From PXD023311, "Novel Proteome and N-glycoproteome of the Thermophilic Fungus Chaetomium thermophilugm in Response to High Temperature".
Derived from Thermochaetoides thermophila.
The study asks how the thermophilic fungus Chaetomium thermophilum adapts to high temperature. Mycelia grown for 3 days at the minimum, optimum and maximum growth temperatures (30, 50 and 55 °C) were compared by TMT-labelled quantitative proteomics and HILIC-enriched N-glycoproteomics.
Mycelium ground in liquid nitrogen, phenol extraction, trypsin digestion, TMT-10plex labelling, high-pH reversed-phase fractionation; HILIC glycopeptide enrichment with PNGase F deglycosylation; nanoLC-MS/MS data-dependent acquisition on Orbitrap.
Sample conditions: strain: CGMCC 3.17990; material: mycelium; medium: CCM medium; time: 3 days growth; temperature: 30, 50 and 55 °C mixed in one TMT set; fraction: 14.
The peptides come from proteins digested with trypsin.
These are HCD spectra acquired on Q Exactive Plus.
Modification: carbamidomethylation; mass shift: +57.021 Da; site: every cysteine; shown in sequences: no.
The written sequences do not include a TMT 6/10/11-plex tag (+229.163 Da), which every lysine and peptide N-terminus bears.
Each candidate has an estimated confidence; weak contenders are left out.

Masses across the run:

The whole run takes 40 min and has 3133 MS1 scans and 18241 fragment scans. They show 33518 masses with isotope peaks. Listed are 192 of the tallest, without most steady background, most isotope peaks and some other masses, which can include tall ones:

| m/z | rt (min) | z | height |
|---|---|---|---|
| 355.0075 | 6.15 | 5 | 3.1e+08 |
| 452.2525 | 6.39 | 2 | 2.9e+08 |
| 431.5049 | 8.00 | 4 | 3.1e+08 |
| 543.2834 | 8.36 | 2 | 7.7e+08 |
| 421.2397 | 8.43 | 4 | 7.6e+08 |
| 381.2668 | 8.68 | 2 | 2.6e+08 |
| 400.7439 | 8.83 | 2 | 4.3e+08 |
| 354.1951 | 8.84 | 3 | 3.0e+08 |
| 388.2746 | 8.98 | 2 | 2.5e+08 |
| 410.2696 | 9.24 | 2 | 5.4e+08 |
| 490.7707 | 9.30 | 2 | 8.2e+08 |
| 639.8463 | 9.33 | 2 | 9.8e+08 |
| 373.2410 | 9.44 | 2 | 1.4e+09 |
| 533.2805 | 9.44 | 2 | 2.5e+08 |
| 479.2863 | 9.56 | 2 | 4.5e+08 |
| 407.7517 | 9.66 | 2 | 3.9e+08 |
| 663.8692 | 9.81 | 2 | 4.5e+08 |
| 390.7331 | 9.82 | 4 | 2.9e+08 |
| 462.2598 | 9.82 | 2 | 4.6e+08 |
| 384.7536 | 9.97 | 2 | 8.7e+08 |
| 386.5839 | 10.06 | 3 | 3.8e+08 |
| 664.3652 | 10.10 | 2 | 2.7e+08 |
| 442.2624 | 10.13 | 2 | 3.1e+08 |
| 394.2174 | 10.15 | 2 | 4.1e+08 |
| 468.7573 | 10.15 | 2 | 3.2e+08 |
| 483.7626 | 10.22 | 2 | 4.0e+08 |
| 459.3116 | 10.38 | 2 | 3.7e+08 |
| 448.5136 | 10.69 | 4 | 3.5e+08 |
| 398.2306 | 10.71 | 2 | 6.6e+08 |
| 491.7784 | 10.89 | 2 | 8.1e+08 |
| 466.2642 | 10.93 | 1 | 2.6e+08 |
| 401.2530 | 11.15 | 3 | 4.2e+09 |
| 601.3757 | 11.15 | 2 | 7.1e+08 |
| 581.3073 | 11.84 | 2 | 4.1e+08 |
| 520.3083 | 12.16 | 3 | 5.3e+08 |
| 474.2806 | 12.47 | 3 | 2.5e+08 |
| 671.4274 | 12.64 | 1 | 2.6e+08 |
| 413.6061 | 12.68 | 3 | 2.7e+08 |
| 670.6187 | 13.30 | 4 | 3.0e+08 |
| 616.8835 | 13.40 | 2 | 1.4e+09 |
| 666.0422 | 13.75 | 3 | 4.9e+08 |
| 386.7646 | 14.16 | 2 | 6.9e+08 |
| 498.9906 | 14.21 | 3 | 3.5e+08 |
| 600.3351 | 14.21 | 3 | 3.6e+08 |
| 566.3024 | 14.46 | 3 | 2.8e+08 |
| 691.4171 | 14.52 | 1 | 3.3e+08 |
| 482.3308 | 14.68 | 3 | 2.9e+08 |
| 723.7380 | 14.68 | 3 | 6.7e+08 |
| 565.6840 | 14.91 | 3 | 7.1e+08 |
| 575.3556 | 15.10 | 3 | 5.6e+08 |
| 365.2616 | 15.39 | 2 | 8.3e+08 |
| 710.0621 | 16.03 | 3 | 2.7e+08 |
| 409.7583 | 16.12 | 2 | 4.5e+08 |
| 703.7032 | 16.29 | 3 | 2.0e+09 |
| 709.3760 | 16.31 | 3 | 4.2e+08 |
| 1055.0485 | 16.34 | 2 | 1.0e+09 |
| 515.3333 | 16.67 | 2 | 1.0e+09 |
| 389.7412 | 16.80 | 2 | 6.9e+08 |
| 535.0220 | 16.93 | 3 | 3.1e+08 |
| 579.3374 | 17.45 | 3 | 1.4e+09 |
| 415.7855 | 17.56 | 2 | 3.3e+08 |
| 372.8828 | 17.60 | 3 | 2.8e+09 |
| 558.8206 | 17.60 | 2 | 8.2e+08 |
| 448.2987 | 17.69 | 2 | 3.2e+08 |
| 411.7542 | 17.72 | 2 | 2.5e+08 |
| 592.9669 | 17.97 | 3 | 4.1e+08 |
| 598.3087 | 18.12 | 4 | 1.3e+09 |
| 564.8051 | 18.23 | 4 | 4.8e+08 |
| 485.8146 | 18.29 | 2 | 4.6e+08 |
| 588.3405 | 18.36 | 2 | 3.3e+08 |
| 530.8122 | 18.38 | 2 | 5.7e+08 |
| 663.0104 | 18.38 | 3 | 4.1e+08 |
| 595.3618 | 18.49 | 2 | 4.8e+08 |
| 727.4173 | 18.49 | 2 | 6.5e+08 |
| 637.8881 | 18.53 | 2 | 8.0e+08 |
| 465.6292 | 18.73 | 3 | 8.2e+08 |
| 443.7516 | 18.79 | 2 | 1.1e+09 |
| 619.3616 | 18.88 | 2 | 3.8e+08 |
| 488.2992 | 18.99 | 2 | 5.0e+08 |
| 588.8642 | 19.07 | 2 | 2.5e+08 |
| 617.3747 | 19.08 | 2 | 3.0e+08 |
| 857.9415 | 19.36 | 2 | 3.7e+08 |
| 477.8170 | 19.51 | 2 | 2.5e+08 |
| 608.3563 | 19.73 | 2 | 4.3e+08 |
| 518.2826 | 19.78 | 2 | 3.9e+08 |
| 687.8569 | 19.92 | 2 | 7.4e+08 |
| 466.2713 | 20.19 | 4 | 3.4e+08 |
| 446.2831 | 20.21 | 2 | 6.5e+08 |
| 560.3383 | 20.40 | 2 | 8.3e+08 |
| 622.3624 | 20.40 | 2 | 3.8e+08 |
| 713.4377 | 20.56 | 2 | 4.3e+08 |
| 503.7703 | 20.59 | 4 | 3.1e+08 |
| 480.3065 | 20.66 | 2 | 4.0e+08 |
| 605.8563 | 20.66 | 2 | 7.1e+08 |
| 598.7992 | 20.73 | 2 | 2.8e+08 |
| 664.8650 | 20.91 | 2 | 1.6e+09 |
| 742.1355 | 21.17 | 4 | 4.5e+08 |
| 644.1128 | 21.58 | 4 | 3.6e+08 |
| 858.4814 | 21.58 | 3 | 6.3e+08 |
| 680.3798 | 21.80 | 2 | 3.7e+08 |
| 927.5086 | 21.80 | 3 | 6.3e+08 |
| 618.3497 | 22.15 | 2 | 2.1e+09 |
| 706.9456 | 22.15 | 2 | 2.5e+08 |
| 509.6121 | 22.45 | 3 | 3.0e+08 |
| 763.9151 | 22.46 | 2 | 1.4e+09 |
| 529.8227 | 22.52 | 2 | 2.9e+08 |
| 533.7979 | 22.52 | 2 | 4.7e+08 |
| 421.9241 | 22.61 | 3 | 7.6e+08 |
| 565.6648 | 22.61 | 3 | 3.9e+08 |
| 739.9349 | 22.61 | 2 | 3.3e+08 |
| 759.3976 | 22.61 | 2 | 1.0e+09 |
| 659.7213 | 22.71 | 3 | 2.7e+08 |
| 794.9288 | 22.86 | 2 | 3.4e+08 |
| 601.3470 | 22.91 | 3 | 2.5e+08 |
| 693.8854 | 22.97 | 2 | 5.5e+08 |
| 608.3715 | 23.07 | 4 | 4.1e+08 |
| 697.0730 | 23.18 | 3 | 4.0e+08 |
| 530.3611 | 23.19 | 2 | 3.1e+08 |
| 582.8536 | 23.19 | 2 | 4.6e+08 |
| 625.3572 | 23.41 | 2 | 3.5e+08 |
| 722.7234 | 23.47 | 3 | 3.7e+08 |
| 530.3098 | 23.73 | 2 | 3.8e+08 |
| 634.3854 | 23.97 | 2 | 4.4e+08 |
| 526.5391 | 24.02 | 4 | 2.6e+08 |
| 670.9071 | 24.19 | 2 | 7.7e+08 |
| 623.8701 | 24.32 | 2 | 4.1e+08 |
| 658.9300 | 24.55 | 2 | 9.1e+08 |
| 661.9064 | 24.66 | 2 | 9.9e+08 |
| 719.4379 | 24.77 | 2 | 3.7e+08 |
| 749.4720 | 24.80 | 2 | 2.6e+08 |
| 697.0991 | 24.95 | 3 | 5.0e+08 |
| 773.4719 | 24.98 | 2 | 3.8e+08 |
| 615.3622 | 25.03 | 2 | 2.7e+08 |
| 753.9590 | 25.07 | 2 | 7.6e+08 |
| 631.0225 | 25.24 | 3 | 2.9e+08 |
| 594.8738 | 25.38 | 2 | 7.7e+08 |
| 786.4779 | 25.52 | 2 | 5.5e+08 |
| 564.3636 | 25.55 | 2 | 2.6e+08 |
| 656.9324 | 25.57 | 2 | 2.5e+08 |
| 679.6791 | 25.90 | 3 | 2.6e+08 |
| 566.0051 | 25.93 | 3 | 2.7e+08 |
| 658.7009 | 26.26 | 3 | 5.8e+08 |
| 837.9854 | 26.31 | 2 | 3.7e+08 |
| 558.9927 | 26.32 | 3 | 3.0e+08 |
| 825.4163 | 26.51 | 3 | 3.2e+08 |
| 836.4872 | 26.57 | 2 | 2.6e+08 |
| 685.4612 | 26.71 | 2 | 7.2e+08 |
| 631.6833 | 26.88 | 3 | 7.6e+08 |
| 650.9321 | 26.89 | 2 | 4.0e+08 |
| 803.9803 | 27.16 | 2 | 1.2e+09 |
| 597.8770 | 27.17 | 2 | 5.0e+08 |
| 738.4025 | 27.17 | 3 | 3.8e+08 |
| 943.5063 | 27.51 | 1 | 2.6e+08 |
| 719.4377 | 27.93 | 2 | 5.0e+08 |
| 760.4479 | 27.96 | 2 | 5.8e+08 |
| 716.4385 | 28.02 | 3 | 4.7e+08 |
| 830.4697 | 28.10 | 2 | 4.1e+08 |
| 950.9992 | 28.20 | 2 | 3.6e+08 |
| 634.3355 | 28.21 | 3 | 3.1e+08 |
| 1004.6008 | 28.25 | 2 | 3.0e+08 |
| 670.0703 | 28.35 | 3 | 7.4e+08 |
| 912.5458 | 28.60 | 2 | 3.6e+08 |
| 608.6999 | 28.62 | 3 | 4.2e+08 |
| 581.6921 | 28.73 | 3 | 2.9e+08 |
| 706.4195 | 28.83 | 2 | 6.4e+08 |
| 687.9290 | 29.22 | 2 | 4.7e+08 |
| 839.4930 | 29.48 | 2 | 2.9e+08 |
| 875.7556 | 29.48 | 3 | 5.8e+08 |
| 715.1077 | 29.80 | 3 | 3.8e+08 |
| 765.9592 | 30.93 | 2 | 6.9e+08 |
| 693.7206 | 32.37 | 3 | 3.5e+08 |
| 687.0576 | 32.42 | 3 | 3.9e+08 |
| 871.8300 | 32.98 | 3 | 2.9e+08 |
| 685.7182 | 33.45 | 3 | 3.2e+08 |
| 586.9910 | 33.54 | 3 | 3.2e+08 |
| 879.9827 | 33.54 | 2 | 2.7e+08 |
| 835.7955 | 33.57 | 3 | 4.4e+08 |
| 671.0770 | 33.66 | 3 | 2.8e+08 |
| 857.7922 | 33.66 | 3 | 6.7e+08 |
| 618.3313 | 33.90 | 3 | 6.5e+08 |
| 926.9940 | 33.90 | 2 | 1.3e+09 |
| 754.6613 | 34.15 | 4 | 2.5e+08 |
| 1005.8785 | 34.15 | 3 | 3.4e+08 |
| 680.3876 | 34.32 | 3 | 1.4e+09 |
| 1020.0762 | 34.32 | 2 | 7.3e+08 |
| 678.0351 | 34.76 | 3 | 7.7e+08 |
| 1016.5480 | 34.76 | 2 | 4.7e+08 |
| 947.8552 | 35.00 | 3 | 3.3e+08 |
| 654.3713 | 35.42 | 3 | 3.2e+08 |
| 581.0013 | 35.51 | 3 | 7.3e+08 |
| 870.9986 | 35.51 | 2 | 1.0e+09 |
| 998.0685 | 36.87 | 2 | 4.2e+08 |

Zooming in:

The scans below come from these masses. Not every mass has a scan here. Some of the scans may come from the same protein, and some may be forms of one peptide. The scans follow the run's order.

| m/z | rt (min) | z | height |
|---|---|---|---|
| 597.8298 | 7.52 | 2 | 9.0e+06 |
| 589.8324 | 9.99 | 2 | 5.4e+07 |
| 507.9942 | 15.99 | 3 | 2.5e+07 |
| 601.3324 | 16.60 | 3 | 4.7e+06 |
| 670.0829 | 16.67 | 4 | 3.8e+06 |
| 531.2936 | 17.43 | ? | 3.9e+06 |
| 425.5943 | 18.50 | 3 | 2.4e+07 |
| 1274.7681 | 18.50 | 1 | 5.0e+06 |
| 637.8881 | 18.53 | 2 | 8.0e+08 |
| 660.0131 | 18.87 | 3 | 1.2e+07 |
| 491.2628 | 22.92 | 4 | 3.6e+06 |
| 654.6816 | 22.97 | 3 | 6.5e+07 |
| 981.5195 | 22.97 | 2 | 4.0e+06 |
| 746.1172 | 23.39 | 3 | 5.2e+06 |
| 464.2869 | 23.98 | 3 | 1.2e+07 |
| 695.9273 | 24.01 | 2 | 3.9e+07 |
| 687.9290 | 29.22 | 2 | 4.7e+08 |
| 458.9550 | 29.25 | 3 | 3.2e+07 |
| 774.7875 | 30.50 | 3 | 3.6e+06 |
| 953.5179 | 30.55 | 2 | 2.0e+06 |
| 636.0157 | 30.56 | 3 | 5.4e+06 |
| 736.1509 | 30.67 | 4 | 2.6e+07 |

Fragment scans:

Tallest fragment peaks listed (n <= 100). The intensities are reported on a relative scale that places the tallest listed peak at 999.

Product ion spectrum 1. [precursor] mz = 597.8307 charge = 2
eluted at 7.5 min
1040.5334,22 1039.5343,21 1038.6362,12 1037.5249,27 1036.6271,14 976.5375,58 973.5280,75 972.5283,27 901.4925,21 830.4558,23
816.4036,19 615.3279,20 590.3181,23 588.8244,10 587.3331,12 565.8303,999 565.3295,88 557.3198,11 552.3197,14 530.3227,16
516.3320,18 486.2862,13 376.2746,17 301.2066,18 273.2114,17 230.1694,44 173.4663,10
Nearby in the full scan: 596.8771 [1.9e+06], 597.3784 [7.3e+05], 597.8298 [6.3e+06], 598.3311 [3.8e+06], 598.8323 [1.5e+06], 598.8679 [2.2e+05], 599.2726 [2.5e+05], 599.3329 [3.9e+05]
Proposed sequence: AGQEGM[Oxidation]K
Match probability: 0.90
Protein: Dihydrolipoamide dehydrogenase (CTHT_0048590, G0SB20, Chaetomium thermophilum)
What each peak is: 565.8303 precursor-CH4SO++, 230.1694 whole tag, 830.4558 y6-CH4SO, 615.3279 b4, 516.3320 y3-CH4SO, 301.2066 b1, 273.2114 a1, 376.2746 y1, 486.2862 b3, 587.3331 a4, 588.8244 precursor-H2O++

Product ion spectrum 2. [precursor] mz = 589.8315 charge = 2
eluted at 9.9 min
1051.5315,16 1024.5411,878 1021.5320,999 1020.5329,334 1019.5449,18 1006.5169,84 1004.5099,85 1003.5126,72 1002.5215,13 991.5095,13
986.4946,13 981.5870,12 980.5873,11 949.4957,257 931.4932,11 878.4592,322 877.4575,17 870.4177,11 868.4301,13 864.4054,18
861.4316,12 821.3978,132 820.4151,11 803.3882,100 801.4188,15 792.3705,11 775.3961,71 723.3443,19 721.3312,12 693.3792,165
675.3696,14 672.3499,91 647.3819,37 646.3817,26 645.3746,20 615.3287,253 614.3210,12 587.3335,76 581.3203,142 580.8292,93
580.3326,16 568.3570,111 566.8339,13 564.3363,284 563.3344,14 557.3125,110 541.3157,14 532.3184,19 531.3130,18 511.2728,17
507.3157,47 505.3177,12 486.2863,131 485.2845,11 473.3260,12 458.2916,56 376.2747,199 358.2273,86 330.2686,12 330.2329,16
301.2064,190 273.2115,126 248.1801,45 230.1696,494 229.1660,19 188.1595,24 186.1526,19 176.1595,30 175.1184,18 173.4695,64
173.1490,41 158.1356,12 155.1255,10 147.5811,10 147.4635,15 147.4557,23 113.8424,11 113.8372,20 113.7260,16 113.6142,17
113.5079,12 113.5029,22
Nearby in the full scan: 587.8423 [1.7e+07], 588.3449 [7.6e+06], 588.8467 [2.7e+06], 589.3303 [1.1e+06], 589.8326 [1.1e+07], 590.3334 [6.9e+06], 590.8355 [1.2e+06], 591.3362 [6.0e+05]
Relative to scan 1, this peptide measures about 16.00 Da lighter. The peaks in common include scan 1's b1, b3, b4 and y1.
Proposed sequence: AGQEGMK
Match probability: 0.99
Protein: Dihydrolipoamide dehydrogenase (CTHT_0048590, G0SB20, Chaetomium thermophilum)
What each peak is: 230.1696 whole tag, 878.4592 y6, 564.3363 y3, 615.3287 b4, 376.2747 y1, 301.2064 b1, 693.3792 y4, 581.3203 precursor-NH3++, 486.2863 b3, 273.2115 a1, 803.3882 b6, 580.8292 precursor-H2O++, 672.3499 b5, 358.2273 b2, 587.3335 a4, 775.3961 a6, 458.2916 a3, 507.3157 y2, 330.2329 a2, 675.3696 y4-H2O, 861.4316 y6-NH3

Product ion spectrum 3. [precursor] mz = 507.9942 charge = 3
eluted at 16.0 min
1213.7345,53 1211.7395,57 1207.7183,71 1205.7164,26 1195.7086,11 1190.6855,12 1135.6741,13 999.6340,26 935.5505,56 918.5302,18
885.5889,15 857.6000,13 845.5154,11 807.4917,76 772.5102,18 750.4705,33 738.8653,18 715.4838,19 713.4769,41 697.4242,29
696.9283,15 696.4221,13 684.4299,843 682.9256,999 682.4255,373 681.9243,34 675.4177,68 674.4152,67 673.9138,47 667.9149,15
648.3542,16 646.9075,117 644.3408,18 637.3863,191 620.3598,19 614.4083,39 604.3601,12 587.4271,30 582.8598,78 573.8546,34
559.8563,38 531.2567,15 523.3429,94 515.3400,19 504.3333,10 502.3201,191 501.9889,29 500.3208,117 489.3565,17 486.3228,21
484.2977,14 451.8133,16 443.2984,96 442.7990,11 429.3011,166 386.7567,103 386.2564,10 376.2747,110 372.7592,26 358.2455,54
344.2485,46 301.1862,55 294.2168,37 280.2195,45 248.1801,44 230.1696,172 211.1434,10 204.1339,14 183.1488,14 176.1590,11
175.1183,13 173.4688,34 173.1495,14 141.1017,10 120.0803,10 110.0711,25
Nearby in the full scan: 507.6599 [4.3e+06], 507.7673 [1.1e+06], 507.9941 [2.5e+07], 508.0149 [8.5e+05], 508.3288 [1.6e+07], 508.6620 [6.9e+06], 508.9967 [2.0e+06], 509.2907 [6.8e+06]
Proposed sequence: KQGINFK
Match probability: 0.99
Protein: Dihydrolipoamide dehydrogenase (CTHT_0048590, G0SB20, Chaetomium thermophilum)
What each peak is: 637.3863 y3, 502.3201 precursor-NH3+++, 230.1696 whole tag, 500.3208 b5++, 376.2747 y1, 386.7567 b3++, 443.2984 b4++, 523.3429 y2, 807.4917 y5, 935.5505 y6, 358.2455 b2++, 294.2168 b1++, 573.8546 b6++, 750.4705 y4, 587.4271 b1, 501.9889 precursor-H2O+++, 999.6340 b5, 715.4838 b2, 620.3598 y3-NH3, 918.5302 y6-NH3, 772.5102 b3, 885.5889 b4, 857.6000 a4, 120.0803 Imm-F

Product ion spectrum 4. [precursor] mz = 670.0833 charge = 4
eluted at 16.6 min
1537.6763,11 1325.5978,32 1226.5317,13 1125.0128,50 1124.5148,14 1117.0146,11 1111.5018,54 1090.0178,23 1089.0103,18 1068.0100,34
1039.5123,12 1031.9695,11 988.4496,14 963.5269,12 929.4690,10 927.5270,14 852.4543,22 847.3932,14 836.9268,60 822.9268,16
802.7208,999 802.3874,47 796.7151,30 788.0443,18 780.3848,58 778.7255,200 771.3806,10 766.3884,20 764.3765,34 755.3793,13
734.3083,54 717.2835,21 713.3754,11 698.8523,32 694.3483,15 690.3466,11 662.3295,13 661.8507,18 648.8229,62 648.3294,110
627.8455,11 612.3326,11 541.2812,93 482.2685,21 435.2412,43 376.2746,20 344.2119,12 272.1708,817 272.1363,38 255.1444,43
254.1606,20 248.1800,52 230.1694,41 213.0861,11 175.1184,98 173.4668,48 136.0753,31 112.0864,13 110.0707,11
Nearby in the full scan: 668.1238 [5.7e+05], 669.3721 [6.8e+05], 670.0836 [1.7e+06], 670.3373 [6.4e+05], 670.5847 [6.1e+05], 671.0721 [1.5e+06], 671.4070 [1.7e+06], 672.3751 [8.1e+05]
Proposed sequence: GGPGGGTRPDVDTYIPSYDRDPR
Match probability: 0.99
Protein: Serine/threonine-protein kinase BUR1 (CTHT_0028110, G0S7H0, Chaetomium thermophilum)
What each peak is: 802.7208 b21+++, 272.1708 y2, 648.3294 b12++, 175.1184 y1, 541.2812 b10++, 836.9268 b15++, 780.3848 b14++, 734.3083 int(PSYDRD), 255.1444 y2-NH3, 435.2412 b8++, 230.1694 whole tag, 272.1363 int(DR), 1068.0100 b19++, 764.3765 b20+++, 698.8523 b13++, 136.0753 Imm-Y, 852.4543 b8-NH3, 254.1606 y2-H2O, 847.3932 y14-H2O++, 988.4496 y8-NH3, 112.0864 Imm-R-NH3, 344.2119 b2, 713.3754 b7, 213.0861 int(PD), 612.3326 b6, 771.3806 b14-H2O++

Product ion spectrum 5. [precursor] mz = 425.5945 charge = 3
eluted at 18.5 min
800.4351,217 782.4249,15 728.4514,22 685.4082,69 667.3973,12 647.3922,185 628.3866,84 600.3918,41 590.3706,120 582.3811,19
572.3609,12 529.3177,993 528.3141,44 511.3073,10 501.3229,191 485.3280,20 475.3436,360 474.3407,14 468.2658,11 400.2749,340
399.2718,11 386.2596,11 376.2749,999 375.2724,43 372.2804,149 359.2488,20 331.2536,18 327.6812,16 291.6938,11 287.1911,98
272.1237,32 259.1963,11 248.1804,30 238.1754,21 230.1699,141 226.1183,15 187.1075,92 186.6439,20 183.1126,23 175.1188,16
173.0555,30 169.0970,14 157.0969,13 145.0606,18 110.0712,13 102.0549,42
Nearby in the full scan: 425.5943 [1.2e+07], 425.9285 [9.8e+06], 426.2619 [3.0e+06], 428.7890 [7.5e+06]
Proposed sequence: GIEVGDVK
Match probability: 0.99
Protein: Dihydrolipoamide dehydrogenase (CTHT_0048590, G0SB20, Chaetomium thermophilum)
What each peak is: 376.2749 y1, 529.3177 b3, 475.3436 y2, 400.2749 b2, 800.4351 b6, 501.3229 a3, 647.3922 y4, 372.2804 a2, 230.1699 whole tag, 590.3706 y3, 287.1911 b1, 628.3866 b4, 685.4082 b5, 102.0549 Imm-E, 600.3918 a4, 272.1237 int(VGD), 173.0555 int(GD), 728.4514 y5-H2O, 238.1754 y2++, 359.2488 y1-NH3, 145.0606 int(GD-CO), 782.4249 b6-H2O, 157.0969 int(VG), 572.3609 y3-H2O, 667.3973 b5-H2O, 259.1963 a1, 511.3073 b3-H2O

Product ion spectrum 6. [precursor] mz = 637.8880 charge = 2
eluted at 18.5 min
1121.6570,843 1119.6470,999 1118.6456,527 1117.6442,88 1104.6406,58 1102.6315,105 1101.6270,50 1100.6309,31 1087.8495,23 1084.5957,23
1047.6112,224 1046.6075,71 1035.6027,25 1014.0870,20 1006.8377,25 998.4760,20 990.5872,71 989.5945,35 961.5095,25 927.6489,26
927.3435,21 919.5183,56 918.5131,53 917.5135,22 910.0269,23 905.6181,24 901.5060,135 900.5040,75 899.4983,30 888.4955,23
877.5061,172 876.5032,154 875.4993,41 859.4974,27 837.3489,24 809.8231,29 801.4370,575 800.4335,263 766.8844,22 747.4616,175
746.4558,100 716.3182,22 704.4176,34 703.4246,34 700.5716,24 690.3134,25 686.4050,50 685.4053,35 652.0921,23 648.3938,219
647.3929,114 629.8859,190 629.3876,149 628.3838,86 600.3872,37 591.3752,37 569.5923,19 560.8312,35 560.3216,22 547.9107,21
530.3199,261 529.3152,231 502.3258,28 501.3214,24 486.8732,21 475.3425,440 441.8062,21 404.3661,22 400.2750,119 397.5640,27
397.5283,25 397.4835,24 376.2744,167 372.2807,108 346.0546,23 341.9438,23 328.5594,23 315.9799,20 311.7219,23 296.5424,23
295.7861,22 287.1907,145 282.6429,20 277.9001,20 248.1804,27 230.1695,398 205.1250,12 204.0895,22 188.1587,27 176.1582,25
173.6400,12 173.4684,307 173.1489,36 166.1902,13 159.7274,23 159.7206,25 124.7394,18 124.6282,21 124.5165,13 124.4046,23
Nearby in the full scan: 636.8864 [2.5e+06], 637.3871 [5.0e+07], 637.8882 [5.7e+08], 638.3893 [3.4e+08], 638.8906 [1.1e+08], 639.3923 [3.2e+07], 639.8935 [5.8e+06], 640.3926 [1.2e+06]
Same neutral mass as scan 5, at another charge and at about the same time. The peaks in common include scan 5's b2, b3, b4, b5, b6, y1, y2 and y4.
Proposed sequence: GIEVGDVK
Match probability: 0.99
Protein: Dihydrolipoamide dehydrogenase (CTHT_0048590, G0SB20, Chaetomium thermophilum)
What each peak is: 475.3425 y2, 230.1695 whole tag, 800.4335 b6, 529.3152 b3, 376.2744 y1, 287.1907 b1, 400.2750 b2, 647.3929 y4, 372.2807 a2, 746.4558 y5, 628.3838 b4, 875.4993 y6, 600.3872 a4, 685.4053 b5, 899.4983 b7, 501.3214 a3

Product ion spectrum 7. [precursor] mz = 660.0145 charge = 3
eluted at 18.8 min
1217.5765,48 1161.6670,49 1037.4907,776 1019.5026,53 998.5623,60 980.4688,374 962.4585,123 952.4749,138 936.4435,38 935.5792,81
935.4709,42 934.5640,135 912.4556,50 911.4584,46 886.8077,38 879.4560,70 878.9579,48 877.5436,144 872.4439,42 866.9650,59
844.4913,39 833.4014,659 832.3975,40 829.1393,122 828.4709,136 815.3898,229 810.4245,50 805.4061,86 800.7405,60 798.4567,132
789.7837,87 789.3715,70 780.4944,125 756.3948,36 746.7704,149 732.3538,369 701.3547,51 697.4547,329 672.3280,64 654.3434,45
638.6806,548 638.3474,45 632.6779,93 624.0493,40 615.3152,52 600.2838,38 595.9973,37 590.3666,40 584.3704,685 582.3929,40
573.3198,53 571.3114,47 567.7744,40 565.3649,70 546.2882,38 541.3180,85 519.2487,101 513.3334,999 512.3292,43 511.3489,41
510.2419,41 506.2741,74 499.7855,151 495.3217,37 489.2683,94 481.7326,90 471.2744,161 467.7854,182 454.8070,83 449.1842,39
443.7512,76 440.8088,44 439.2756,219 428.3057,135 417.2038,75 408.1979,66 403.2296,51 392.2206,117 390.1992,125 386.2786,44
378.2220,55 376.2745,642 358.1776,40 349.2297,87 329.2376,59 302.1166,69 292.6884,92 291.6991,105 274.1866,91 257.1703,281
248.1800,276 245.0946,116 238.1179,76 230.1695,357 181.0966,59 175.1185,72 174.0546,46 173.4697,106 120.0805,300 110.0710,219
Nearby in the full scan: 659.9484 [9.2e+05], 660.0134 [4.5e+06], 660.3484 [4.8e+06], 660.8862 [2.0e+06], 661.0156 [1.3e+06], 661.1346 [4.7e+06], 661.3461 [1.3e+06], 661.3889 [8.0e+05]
Proposed sequence: CVGDATFGPM[Oxidation]LAHK
Match probability: 0.99
Protein: Dihydrolipoamide dehydrogenase (CTHT_0048590, G0SB20, Chaetomium thermophilum)
What each peak is: 513.3334 y2, 1037.4907 b8, 584.3704 y3, 833.4014 b6, 376.2745 y1, 638.6806 precursor-CH4SO+++, 980.4688 b7, 732.3538 b5, 230.1695 whole tag, 697.4547 y4, 120.0805 Imm-F, 257.1703 y2++, 815.3898 b6-H2O, 439.2756 y6-CH4SO++, 110.0710 Imm-H, 467.7854 y7-CH4SO++, 471.2744 y6++, 499.7855 y7++, 877.5436 y6-CH4SO, 952.4749 a7, 934.5640 y7-CH4SO, 780.4944 y5-CH4SO, 390.1992 b1, 962.4585 b7-H2O, 245.0946 int(PM[Oxidation]), 489.2683 b2, 292.6884 y3++, 349.2297 y4++, 805.4061 a6, 541.3180 y8-CH4SO++, 302.1166 int(GPM[Oxidation]), 998.5623 y7, 573.3198 y8++, 1217.5765 b10-CH4SO, 654.3434 precursor-NH3+++, 358.1776 int(PM[Oxidation]L), 449.1842 int(FGPM[Oxidation]), 844.4913 y5, 546.2882 b3, 495.3217 y2-H2O

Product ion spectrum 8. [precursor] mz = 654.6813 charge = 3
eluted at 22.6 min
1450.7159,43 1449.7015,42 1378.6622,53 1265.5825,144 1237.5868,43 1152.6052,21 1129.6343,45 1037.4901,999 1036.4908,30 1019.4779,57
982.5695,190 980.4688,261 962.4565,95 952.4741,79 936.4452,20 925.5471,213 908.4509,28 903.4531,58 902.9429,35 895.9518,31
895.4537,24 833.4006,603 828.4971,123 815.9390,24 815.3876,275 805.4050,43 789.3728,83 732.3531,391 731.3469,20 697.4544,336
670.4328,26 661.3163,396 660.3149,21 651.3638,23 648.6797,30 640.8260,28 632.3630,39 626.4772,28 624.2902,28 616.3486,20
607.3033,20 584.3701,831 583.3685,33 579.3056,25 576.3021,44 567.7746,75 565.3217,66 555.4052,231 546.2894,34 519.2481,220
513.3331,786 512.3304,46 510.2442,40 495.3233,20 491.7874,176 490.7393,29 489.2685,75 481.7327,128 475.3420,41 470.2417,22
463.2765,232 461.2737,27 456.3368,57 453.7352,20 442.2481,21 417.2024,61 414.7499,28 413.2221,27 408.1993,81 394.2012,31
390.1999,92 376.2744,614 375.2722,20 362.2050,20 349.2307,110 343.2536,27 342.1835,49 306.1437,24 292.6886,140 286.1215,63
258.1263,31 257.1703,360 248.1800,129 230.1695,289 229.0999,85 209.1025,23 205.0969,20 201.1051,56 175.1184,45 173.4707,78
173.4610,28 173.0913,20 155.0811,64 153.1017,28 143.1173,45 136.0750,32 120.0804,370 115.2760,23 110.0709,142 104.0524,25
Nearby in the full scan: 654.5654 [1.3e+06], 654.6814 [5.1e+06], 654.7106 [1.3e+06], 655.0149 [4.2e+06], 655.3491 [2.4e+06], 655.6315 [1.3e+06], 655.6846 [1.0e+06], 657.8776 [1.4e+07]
Compared with scan 7, the neutral mass is about 16.00 Da lighter. Recurring here: scan 7's b8, y1, y2, y2++, y3, y3++, y4 and y4++. Moved by the same mass, divided by the ion's charge: scan 7's y5 to 828.4971, y6++ to 463.2765, y7 to 982.5695, y7++ to 491.7874, y8++ to 565.3217.
Proposed sequence: CVGDATFGPMLAHK
Match probability: 0.99
Protein: Dihydrolipoamide dehydrogenase (CTHT_0048590, G0SB20, Chaetomium thermophilum)
What each peak is: 1037.4901 b8, 584.3701 y3, 513.3331 y2, 376.2744 y1, 833.4006 b6, 661.3163 b4, 732.3531 b5, 120.0804 Imm-F, 257.1703 y2++, 697.4544 y4, 230.1695 whole tag, 815.3876 b6-H2O, 980.4688 b7, 463.2765 y6++, 925.5471 y6, 982.5695 y7, 491.7874 y7++, 1265.5825 b10, 110.0709 Imm-H, 292.6886 y3++, 828.4971 y5, 349.2307 y4++, 962.4565 b7-H2O, 390.1999 b1, 229.0999 int(PM), 952.4741 a7, 489.2685 b2, 565.3217 y8++, 155.0811 int(GP), 286.1215 int(GPM), 1019.4779 b8-H2O, 201.1051 int(PM-CO), 1378.6622 b11, 342.1835 int(PML), 1129.6343 y8, 1450.7159 b12 M+1, 1237.5868 a10, 805.4050 a6, 1449.7015 b12, 546.2894 b3, 648.6797 precursor-H2O+++, 414.7499 y5++, 461.2737 a2, 413.2221 int(PMLA), 104.0524 Imm-M, 306.1437 int(TFG), 651.3638 y10++, 209.1025 int(AH), 205.0969 int(FG), 495.3233 y2-H2O, 173.0913 int(AT), 362.2050 a1

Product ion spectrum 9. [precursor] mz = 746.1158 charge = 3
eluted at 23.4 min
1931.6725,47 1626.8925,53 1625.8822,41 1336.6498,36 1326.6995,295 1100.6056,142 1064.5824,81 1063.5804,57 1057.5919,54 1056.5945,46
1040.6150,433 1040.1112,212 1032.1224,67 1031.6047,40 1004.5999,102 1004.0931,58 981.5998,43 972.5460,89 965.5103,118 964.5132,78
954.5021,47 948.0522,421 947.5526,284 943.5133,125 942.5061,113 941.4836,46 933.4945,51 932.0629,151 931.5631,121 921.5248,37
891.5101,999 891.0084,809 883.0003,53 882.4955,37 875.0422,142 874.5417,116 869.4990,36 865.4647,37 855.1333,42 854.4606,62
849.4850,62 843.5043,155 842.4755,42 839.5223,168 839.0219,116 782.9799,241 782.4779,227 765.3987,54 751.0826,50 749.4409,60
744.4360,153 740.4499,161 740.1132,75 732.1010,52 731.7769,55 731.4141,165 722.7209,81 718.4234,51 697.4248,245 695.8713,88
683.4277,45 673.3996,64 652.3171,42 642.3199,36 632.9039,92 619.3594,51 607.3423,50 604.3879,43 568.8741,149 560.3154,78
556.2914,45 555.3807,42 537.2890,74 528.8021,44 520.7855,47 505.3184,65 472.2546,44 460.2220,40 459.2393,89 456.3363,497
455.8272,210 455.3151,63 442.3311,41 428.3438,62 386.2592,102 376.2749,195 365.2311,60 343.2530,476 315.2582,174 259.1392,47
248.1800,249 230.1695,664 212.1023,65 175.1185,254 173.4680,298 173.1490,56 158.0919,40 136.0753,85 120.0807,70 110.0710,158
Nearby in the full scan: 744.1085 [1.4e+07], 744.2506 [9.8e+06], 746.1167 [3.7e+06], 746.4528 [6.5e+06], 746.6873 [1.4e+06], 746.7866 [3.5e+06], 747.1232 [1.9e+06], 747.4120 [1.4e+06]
Proposed sequence: IIPKPEQEVALANVTR
Match probability: 0.99
Protein: Putative transcriptional regulatory protein (CTHT_0070590, G0SHM7, Chaetomium thermophilum)
What each peak is: 891.5101 y14++ M+1, 891.0084 y14++, 230.1695 whole tag, 456.3363 b2, 343.2530 b1, 948.0522 y15++ M+1, 1326.6995 y12, 947.5526 y15++, 175.1185 y1, 697.4248 b8++, 782.9799 b10++ M+1, 782.4779 b10++, 455.8272 b4++, 315.2582 a1, 839.5223 b11++ M+1, 740.4499 precursor-NH3+++, 843.5043 y8, 744.4360 y7, 932.0629 b13++ M+1, 568.8741 b6++, 875.0422 b12++ M+1, 1100.6056 y10, 931.5631 b13++, 874.5417 b12++, 839.0219 b11++, 632.9039 b7++, 972.5460 y9, 560.3154 y5, 740.1132 precursor-H2O+++, 673.3996 y6, 455.3151 int(PK), 428.3438 a2, 883.0003 y14-NH3++ M+1, 259.1392 y2-NH3, 472.2546 y4-NH3, 842.4755 y13++, 158.0919 y1-NH3, 882.4955 y14-NH3++

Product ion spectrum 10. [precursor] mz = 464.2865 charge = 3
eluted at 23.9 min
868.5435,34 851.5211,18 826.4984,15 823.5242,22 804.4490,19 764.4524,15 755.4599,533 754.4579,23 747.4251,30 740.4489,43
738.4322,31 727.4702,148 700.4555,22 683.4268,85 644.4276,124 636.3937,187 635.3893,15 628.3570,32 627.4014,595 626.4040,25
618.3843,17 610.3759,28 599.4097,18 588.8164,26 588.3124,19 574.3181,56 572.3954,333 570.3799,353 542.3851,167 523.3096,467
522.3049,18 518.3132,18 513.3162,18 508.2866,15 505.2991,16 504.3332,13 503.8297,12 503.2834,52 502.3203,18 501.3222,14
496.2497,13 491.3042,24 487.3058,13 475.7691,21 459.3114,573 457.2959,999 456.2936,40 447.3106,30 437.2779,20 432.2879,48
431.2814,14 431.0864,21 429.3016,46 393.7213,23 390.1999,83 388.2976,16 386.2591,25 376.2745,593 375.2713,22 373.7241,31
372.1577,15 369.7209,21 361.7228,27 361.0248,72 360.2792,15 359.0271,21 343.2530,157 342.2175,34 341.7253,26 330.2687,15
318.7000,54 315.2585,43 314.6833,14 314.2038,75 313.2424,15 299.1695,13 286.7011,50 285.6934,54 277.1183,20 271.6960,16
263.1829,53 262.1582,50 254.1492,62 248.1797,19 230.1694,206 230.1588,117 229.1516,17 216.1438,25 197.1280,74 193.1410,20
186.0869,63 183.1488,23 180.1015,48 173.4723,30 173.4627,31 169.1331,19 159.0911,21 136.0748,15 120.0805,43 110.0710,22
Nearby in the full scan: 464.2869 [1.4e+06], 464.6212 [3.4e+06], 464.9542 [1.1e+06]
Proposed sequence: LNLGQLM[Oxidation]K
Match probability: 0.99
Protein: Dihydrolipoamide dehydrogenase (CTHT_0048590, G0SB20, Chaetomium thermophilum)
What each peak is: 457.2959 b2, 627.4014 b4, 376.2745 y1, 459.3114 y2-CH4SO, 755.4599 b5, 523.3096 y2, 570.3799 b3, 572.3954 y3-CH4SO, 230.1694 whole tag, 636.3937 y3, 542.3851 a3, 343.2530 b1, 230.1588 y2-CH4SO++, 186.0869 int(GQ), 318.7000 y3++, 286.7011 y3-CH4SO++, 262.1582 y2++, 429.3016 a2, 315.2585 a1, 868.5435 b6, 738.4322 b5-NH3, 747.4251 y4-NH3, 610.3759 b4-NH3, 700.4555 y4-CH4SO, 804.4490 y5-NH3, 599.4097 a4, 851.5211 b6-NH3, 618.3843 y3-H2O, 505.2991 y2-H2O, 764.4524 y4, 299.1695 int(LGQ)

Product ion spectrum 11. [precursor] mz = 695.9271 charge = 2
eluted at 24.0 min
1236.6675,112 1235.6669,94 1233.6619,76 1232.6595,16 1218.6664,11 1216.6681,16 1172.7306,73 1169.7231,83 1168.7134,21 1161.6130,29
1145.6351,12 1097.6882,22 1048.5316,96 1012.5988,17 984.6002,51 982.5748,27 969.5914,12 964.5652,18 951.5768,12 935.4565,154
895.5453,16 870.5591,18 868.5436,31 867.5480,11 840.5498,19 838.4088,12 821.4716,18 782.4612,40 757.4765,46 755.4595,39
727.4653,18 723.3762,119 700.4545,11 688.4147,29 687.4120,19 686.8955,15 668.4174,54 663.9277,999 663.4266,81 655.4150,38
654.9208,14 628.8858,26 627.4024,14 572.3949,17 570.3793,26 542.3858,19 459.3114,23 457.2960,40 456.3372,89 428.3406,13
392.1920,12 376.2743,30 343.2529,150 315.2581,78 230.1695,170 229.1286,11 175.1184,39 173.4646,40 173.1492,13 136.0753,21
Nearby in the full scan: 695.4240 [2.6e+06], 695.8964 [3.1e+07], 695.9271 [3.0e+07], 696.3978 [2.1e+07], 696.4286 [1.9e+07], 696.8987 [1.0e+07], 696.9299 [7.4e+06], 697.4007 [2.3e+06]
Same neutral mass as scan 10, in a different charge state and at about the same time. Recurring here: scan 10's b1, b2, b3, b4, b5, b6 and y1.
Proposed sequence: LNLGQLM[Oxidation]K
Match probability: 0.90
Protein: Dihydrolipoamide dehydrogenase (CTHT_0048590, G0SB20, Chaetomium thermophilum)
What each peak is: 663.9277 precursor-CH4SO++, 230.1695 whole tag, 343.2529 b1, 315.2581 a1, 984.6002 y7-CH4SO, 757.4765 y5-CH4SO, 457.2960 b2, 755.4595 b5, 868.5436 b6, 376.2743 y1, 570.3793 b3, 459.3114 y2-CH4SO, 687.4120 precursor-NH3++, 542.3858 a3, 840.5498 a6, 870.5591 y6-CH4SO, 821.4716 y5, 727.4653 a5, 572.3949 y3-CH4SO, 627.4024 b4, 951.5768 b7-CH4SO, 700.4545 y4-CH4SO
Likely also present: ILPDNLSYAR [z=2] - 175.1184 y1, 456.3372 b2, 668.4174 b4, 723.3762 y6, 782.4612 b5, 838.4088 y7, 895.5453 b6, 935.4565 y8, 982.5748 b7, 1145.6351 b8, 1216.6681 b9

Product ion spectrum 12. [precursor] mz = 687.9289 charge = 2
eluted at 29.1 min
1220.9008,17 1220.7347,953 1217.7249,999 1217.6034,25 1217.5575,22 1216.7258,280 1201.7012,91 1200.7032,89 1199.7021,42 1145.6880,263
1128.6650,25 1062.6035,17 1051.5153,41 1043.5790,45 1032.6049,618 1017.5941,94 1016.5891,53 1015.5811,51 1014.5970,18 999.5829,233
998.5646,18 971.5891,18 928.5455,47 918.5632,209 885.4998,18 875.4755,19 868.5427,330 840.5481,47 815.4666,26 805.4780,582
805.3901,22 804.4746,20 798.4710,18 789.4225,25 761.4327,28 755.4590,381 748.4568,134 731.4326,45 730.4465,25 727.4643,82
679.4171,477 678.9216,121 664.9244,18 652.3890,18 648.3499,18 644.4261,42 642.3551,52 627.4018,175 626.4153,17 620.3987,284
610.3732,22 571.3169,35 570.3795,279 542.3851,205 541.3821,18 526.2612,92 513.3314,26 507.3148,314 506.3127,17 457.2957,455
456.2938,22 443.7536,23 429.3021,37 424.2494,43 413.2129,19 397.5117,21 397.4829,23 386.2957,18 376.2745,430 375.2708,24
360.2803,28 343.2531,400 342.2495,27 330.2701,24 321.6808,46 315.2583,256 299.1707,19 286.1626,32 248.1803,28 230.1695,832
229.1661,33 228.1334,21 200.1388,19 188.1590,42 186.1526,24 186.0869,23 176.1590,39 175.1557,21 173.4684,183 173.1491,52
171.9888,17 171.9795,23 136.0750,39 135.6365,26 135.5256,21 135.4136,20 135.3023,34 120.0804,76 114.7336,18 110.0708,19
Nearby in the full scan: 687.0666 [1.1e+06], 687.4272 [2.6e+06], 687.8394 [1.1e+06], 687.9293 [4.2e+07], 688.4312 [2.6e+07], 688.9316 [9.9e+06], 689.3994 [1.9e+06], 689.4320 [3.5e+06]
Relative to scan 10, this peptide measures about 15.99 Da lighter. Shared peaks include scan 10's b1, b2, b3, b4, b5, b6 and y1. Moved by the same mass: that scan's y2 to 507.3148, y3 to 620.3987, y4 to 748.4568.
Proposed sequence: LNLGQLMK
Match probability: 0.99
Protein: Dihydrolipoamide dehydrogenase (CTHT_0048590, G0SB20, Chaetomium thermophilum)
What each peak is: 230.1695 whole tag, 1032.6049 y7, 805.4780 y5, 679.4171 precursor-NH3++, 457.2957 b2, 376.2745 y1, 343.2531 b1, 755.4590 b5, 868.5427 b6, 507.3148 y2, 620.3987 y3, 570.3795 b3, 315.2583 a1, 999.5829 b7, 918.5632 y6, 542.3851 a3, 627.4018 b4, 748.4568 y4, 678.9216 precursor-H2O++, 727.4643 a5, 1016.5891 y7-NH3 M+1, 1015.5811 y7-NH3, 840.5481 a6, 731.4326 y4-NH3, 429.3021 a2, 730.4465 y4-H2O, 186.0869 int(GQ), 610.3732 b4-NH3, 228.1334 int(NL), 413.2129 int(NLGQ), 200.1388 int(NL-CO), 299.1707 int(LGQ), 971.5891 a7

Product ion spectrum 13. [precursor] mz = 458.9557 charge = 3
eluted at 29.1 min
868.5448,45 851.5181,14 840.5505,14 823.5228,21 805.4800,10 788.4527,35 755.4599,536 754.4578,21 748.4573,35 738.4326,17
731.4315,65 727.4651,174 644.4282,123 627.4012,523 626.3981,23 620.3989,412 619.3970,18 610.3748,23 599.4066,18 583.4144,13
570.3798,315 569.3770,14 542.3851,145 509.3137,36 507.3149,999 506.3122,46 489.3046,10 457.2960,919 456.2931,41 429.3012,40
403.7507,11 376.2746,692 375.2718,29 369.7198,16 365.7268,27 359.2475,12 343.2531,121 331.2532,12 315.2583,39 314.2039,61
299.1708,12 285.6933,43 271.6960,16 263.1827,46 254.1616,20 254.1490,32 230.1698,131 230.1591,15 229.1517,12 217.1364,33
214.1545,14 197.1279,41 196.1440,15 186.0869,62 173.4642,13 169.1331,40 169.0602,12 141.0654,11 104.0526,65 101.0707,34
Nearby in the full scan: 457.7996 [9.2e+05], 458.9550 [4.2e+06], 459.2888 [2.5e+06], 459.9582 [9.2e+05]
Same neutral mass as scan 12, at another charge and at about the same time. The peaks in common include that scan's b4, b5, b6, y1, y2, y3, y4 and y5.
Proposed sequence: LNLGQLMK
Match probability: 0.99
Protein: Dihydrolipoamide dehydrogenase (CTHT_0048590, G0SB20, Chaetomium thermophilum)
What each peak is: 507.3149 y2, 457.2960 b2, 376.2746 y1, 755.4599 b5, 627.4012 b4, 620.3989 y3, 570.3798 b3, 727.4651 a5, 542.3851 a3, 230.1698 whole tag, 343.2531 b1, 731.4315 y4-NH3, 104.0526 Imm-M, 186.0869 int(GQ), 868.5448 b6, 429.3012 a2, 315.2583 a1, 748.4573 y4, 788.4527 y5-NH3, 101.0707 Imm-Q, 610.3748 b4-NH3, 254.1616 y2++, 599.4066 a4, 738.4326 b5-NH3, 840.5505 a6, 851.5181 b6-NH3, 299.1708 int(LGQ), 359.2475 y1-NH3, 805.4800 y5, 489.3046 y2-H2O

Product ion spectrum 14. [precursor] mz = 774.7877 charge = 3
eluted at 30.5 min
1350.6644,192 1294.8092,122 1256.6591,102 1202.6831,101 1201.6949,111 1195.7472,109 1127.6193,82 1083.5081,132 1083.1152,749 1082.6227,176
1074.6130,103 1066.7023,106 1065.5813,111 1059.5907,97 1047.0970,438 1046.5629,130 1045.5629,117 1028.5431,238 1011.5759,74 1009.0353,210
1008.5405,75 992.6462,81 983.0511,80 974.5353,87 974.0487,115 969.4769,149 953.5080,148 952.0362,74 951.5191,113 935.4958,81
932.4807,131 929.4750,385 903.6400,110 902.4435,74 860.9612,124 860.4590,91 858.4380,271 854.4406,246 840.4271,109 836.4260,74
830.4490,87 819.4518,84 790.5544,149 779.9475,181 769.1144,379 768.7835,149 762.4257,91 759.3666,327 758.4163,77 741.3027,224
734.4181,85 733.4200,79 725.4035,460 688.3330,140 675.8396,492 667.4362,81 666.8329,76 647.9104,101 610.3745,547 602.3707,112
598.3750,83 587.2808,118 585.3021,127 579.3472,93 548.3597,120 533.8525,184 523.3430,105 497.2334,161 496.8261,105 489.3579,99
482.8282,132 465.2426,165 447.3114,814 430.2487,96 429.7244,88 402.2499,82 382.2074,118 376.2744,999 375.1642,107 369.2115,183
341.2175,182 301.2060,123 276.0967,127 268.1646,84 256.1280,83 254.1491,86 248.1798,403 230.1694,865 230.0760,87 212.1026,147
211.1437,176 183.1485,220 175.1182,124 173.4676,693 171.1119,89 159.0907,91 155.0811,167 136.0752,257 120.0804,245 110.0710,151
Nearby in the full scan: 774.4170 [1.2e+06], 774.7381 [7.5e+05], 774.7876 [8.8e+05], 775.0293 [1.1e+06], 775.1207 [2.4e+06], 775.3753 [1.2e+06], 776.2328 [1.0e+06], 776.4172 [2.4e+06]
Proposed sequence: no peptide assigned

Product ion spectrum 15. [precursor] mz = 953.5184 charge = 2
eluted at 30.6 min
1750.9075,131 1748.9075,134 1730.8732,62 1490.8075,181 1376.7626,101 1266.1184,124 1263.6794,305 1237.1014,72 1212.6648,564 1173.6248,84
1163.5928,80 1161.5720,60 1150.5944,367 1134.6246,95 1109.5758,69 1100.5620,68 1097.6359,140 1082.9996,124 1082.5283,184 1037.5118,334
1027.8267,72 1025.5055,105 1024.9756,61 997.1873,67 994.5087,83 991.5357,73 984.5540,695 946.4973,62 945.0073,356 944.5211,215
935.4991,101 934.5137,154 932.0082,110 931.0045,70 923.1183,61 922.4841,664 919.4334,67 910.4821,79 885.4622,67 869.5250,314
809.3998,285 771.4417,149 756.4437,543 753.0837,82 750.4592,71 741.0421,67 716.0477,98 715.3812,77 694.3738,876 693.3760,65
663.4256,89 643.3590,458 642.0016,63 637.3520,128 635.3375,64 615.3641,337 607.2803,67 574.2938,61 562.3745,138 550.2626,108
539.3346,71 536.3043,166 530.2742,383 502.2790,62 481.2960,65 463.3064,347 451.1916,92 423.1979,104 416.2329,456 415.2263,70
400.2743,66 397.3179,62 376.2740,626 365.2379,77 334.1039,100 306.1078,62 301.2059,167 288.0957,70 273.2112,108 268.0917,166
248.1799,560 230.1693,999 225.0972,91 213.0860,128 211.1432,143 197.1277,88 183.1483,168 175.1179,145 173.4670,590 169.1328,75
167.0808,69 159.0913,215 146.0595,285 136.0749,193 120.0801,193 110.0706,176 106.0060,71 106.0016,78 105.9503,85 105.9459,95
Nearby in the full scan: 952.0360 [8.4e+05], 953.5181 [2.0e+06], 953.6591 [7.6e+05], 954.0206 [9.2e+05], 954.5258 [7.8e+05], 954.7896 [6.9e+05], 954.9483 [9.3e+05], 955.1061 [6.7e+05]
Proposed sequence: ADNILLDLDGTCK
Match probability: 0.99
Protein: mitogen-activated protein kinase (CTHT_0016570, G0S2A7, Chaetomium thermophilum)
What each peak is: 230.1693 whole tag, 694.3738 y4, 984.5540 b7, 922.4841 y6, 376.2740 y1, 1212.6648 b9, 756.4437 b5, 643.3590 b4, 416.2329 b2, 530.2742 b3, 1150.5944 y8, 945.0073 precursor-NH3++, 615.3641 a4, 1037.5118 y7, 869.5250 b6, 1263.6794 y9, 809.3998 y5, 944.5211 precursor-H2O++, 1490.8075 y11, 301.2059 b1, 536.3043 y2, 1097.6359 b8, 637.3520 y3, 273.2112 a1, 1376.7626 y10, 502.2790 a3

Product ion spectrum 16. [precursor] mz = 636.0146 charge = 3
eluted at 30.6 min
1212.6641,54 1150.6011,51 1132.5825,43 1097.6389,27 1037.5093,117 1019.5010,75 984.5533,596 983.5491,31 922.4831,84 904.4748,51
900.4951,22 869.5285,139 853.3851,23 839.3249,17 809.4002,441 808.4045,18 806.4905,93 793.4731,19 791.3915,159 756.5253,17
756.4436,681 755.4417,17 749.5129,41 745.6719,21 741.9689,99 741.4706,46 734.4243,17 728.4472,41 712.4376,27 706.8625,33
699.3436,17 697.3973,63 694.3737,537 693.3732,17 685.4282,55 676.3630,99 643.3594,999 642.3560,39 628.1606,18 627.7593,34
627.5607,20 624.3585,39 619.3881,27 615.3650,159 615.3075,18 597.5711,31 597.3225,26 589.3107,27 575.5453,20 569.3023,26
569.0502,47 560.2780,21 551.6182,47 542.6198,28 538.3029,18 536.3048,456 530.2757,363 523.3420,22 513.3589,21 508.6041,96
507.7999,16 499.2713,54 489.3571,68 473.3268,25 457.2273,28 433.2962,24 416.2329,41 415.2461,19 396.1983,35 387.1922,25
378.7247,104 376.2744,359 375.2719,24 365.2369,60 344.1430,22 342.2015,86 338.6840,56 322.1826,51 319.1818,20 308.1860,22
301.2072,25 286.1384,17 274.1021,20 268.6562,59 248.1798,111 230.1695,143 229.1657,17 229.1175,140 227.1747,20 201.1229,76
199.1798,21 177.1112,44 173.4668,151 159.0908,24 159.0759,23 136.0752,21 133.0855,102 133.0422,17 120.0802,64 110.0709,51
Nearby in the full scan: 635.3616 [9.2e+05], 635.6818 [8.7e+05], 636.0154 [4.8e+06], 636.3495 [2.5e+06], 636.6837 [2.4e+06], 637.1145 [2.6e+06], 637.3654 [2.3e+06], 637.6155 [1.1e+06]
Same neutral mass as scan 15, in a different charge state and at about the same time. Shared peaks include that scan's b9, y1, y2, y4, y5, y6, y7 and y8.
Proposed sequence: ADNILLDLDGTCK
Match probability: 0.99
Protein: mitogen-activated protein kinase (CTHT_0016570, G0S2A7, Chaetomium thermophilum)
What each peak is: 643.3594 b4, 756.4436 b5, 984.5533 b7, 694.3737 y4, 536.3048 y2, 809.4002 y5, 530.2757 b3, 376.2744 y1, 615.3650 a4, 791.3915 y5-H2O, 230.1695 whole tag, 229.1175 int(LD), 869.5285 b6, 1037.5093 y7, 676.3630 y4-H2O, 342.2015 int(LLD), 922.4831 y6, 201.1229 int(LD-CO), 1019.5010 y7-H2O, 268.6562 y2++, 338.6840 y4-H2O++, 1212.6641 b9, 904.4748 y6-H2O, 1150.6011 y8, 1132.5825 y8-H2O, 416.2329 b2, 728.4472 a5, 396.1983 y5-H2O++, 457.2273 int(LDLD), 1097.6389 b8, 301.2072 b1, 159.0759 int(GT), 344.1430 int(DLD), 199.1798 int(IL-CO), 274.1021 int(DGT), 227.1747 int(IL), 319.1818 y3++, 286.1384 int(LDG), 133.0422 Imm-C(cam)

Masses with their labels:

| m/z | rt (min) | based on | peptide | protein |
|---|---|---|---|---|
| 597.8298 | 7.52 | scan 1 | AGQEGM[Oxidation]K | CTHT_0048590 |
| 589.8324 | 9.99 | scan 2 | AGQEGMK | CTHT_0048590 |
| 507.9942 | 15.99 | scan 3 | KQGINFK | CTHT_0048590 |
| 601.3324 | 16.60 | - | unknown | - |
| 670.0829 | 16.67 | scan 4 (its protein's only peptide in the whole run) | GGPGGGTRPDVDTYIPSYDRDPR | Serine/threonine-protein kinase BUR1 (G0S7H0) (rests on one peptide) |
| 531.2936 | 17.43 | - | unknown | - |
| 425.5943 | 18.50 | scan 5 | GIEVGDVK | CTHT_0048590 |
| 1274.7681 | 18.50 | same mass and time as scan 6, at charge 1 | GIEVGDVK | CTHT_0048590 |
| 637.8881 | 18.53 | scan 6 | GIEVGDVK | CTHT_0048590 |
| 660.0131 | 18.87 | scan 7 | CVGDATFGPM[Oxidation]LAHK | CTHT_0048590 |
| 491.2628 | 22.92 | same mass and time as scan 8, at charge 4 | CVGDATFGPMLAHK | CTHT_0048590 |
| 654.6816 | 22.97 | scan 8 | CVGDATFGPMLAHK | CTHT_0048590 |
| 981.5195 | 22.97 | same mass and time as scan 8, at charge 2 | CVGDATFGPMLAHK | CTHT_0048590 |
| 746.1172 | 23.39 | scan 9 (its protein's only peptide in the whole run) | IIPKPEQEVALANVTR | Putative transcriptional regulatory protein (G0SHM7) (rests on one peptide) |
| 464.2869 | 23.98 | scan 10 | LNLGQLM[Oxidation]K | CTHT_0048590 |
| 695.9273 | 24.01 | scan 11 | LNLGQLM[Oxidation]K | CTHT_0048590 |
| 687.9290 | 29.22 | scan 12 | LNLGQLMK | CTHT_0048590 |
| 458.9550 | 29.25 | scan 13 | LNLGQLMK | CTHT_0048590 |
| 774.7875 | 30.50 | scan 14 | unknown | - |
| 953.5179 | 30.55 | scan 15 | ADNILLDLDGTCK | mitogen-activated protein kinase (G0S2A7) |
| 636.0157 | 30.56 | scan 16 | ADNILLDLDGTCK | mitogen-activated protein kinase (G0S2A7) |
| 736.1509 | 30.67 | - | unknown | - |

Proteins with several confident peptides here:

- Scans 1, 2, 3, 5, 6, 7, 8, 10, 11, 12 and 13: 5 peptides of Dihydrolipoamide dehydrogenase (CTHT_0048590, G0SB20, Chaetomium thermophilum). These scans cover residues 58-64, 107-122, 264-270 and 348-361 of its 504 residues.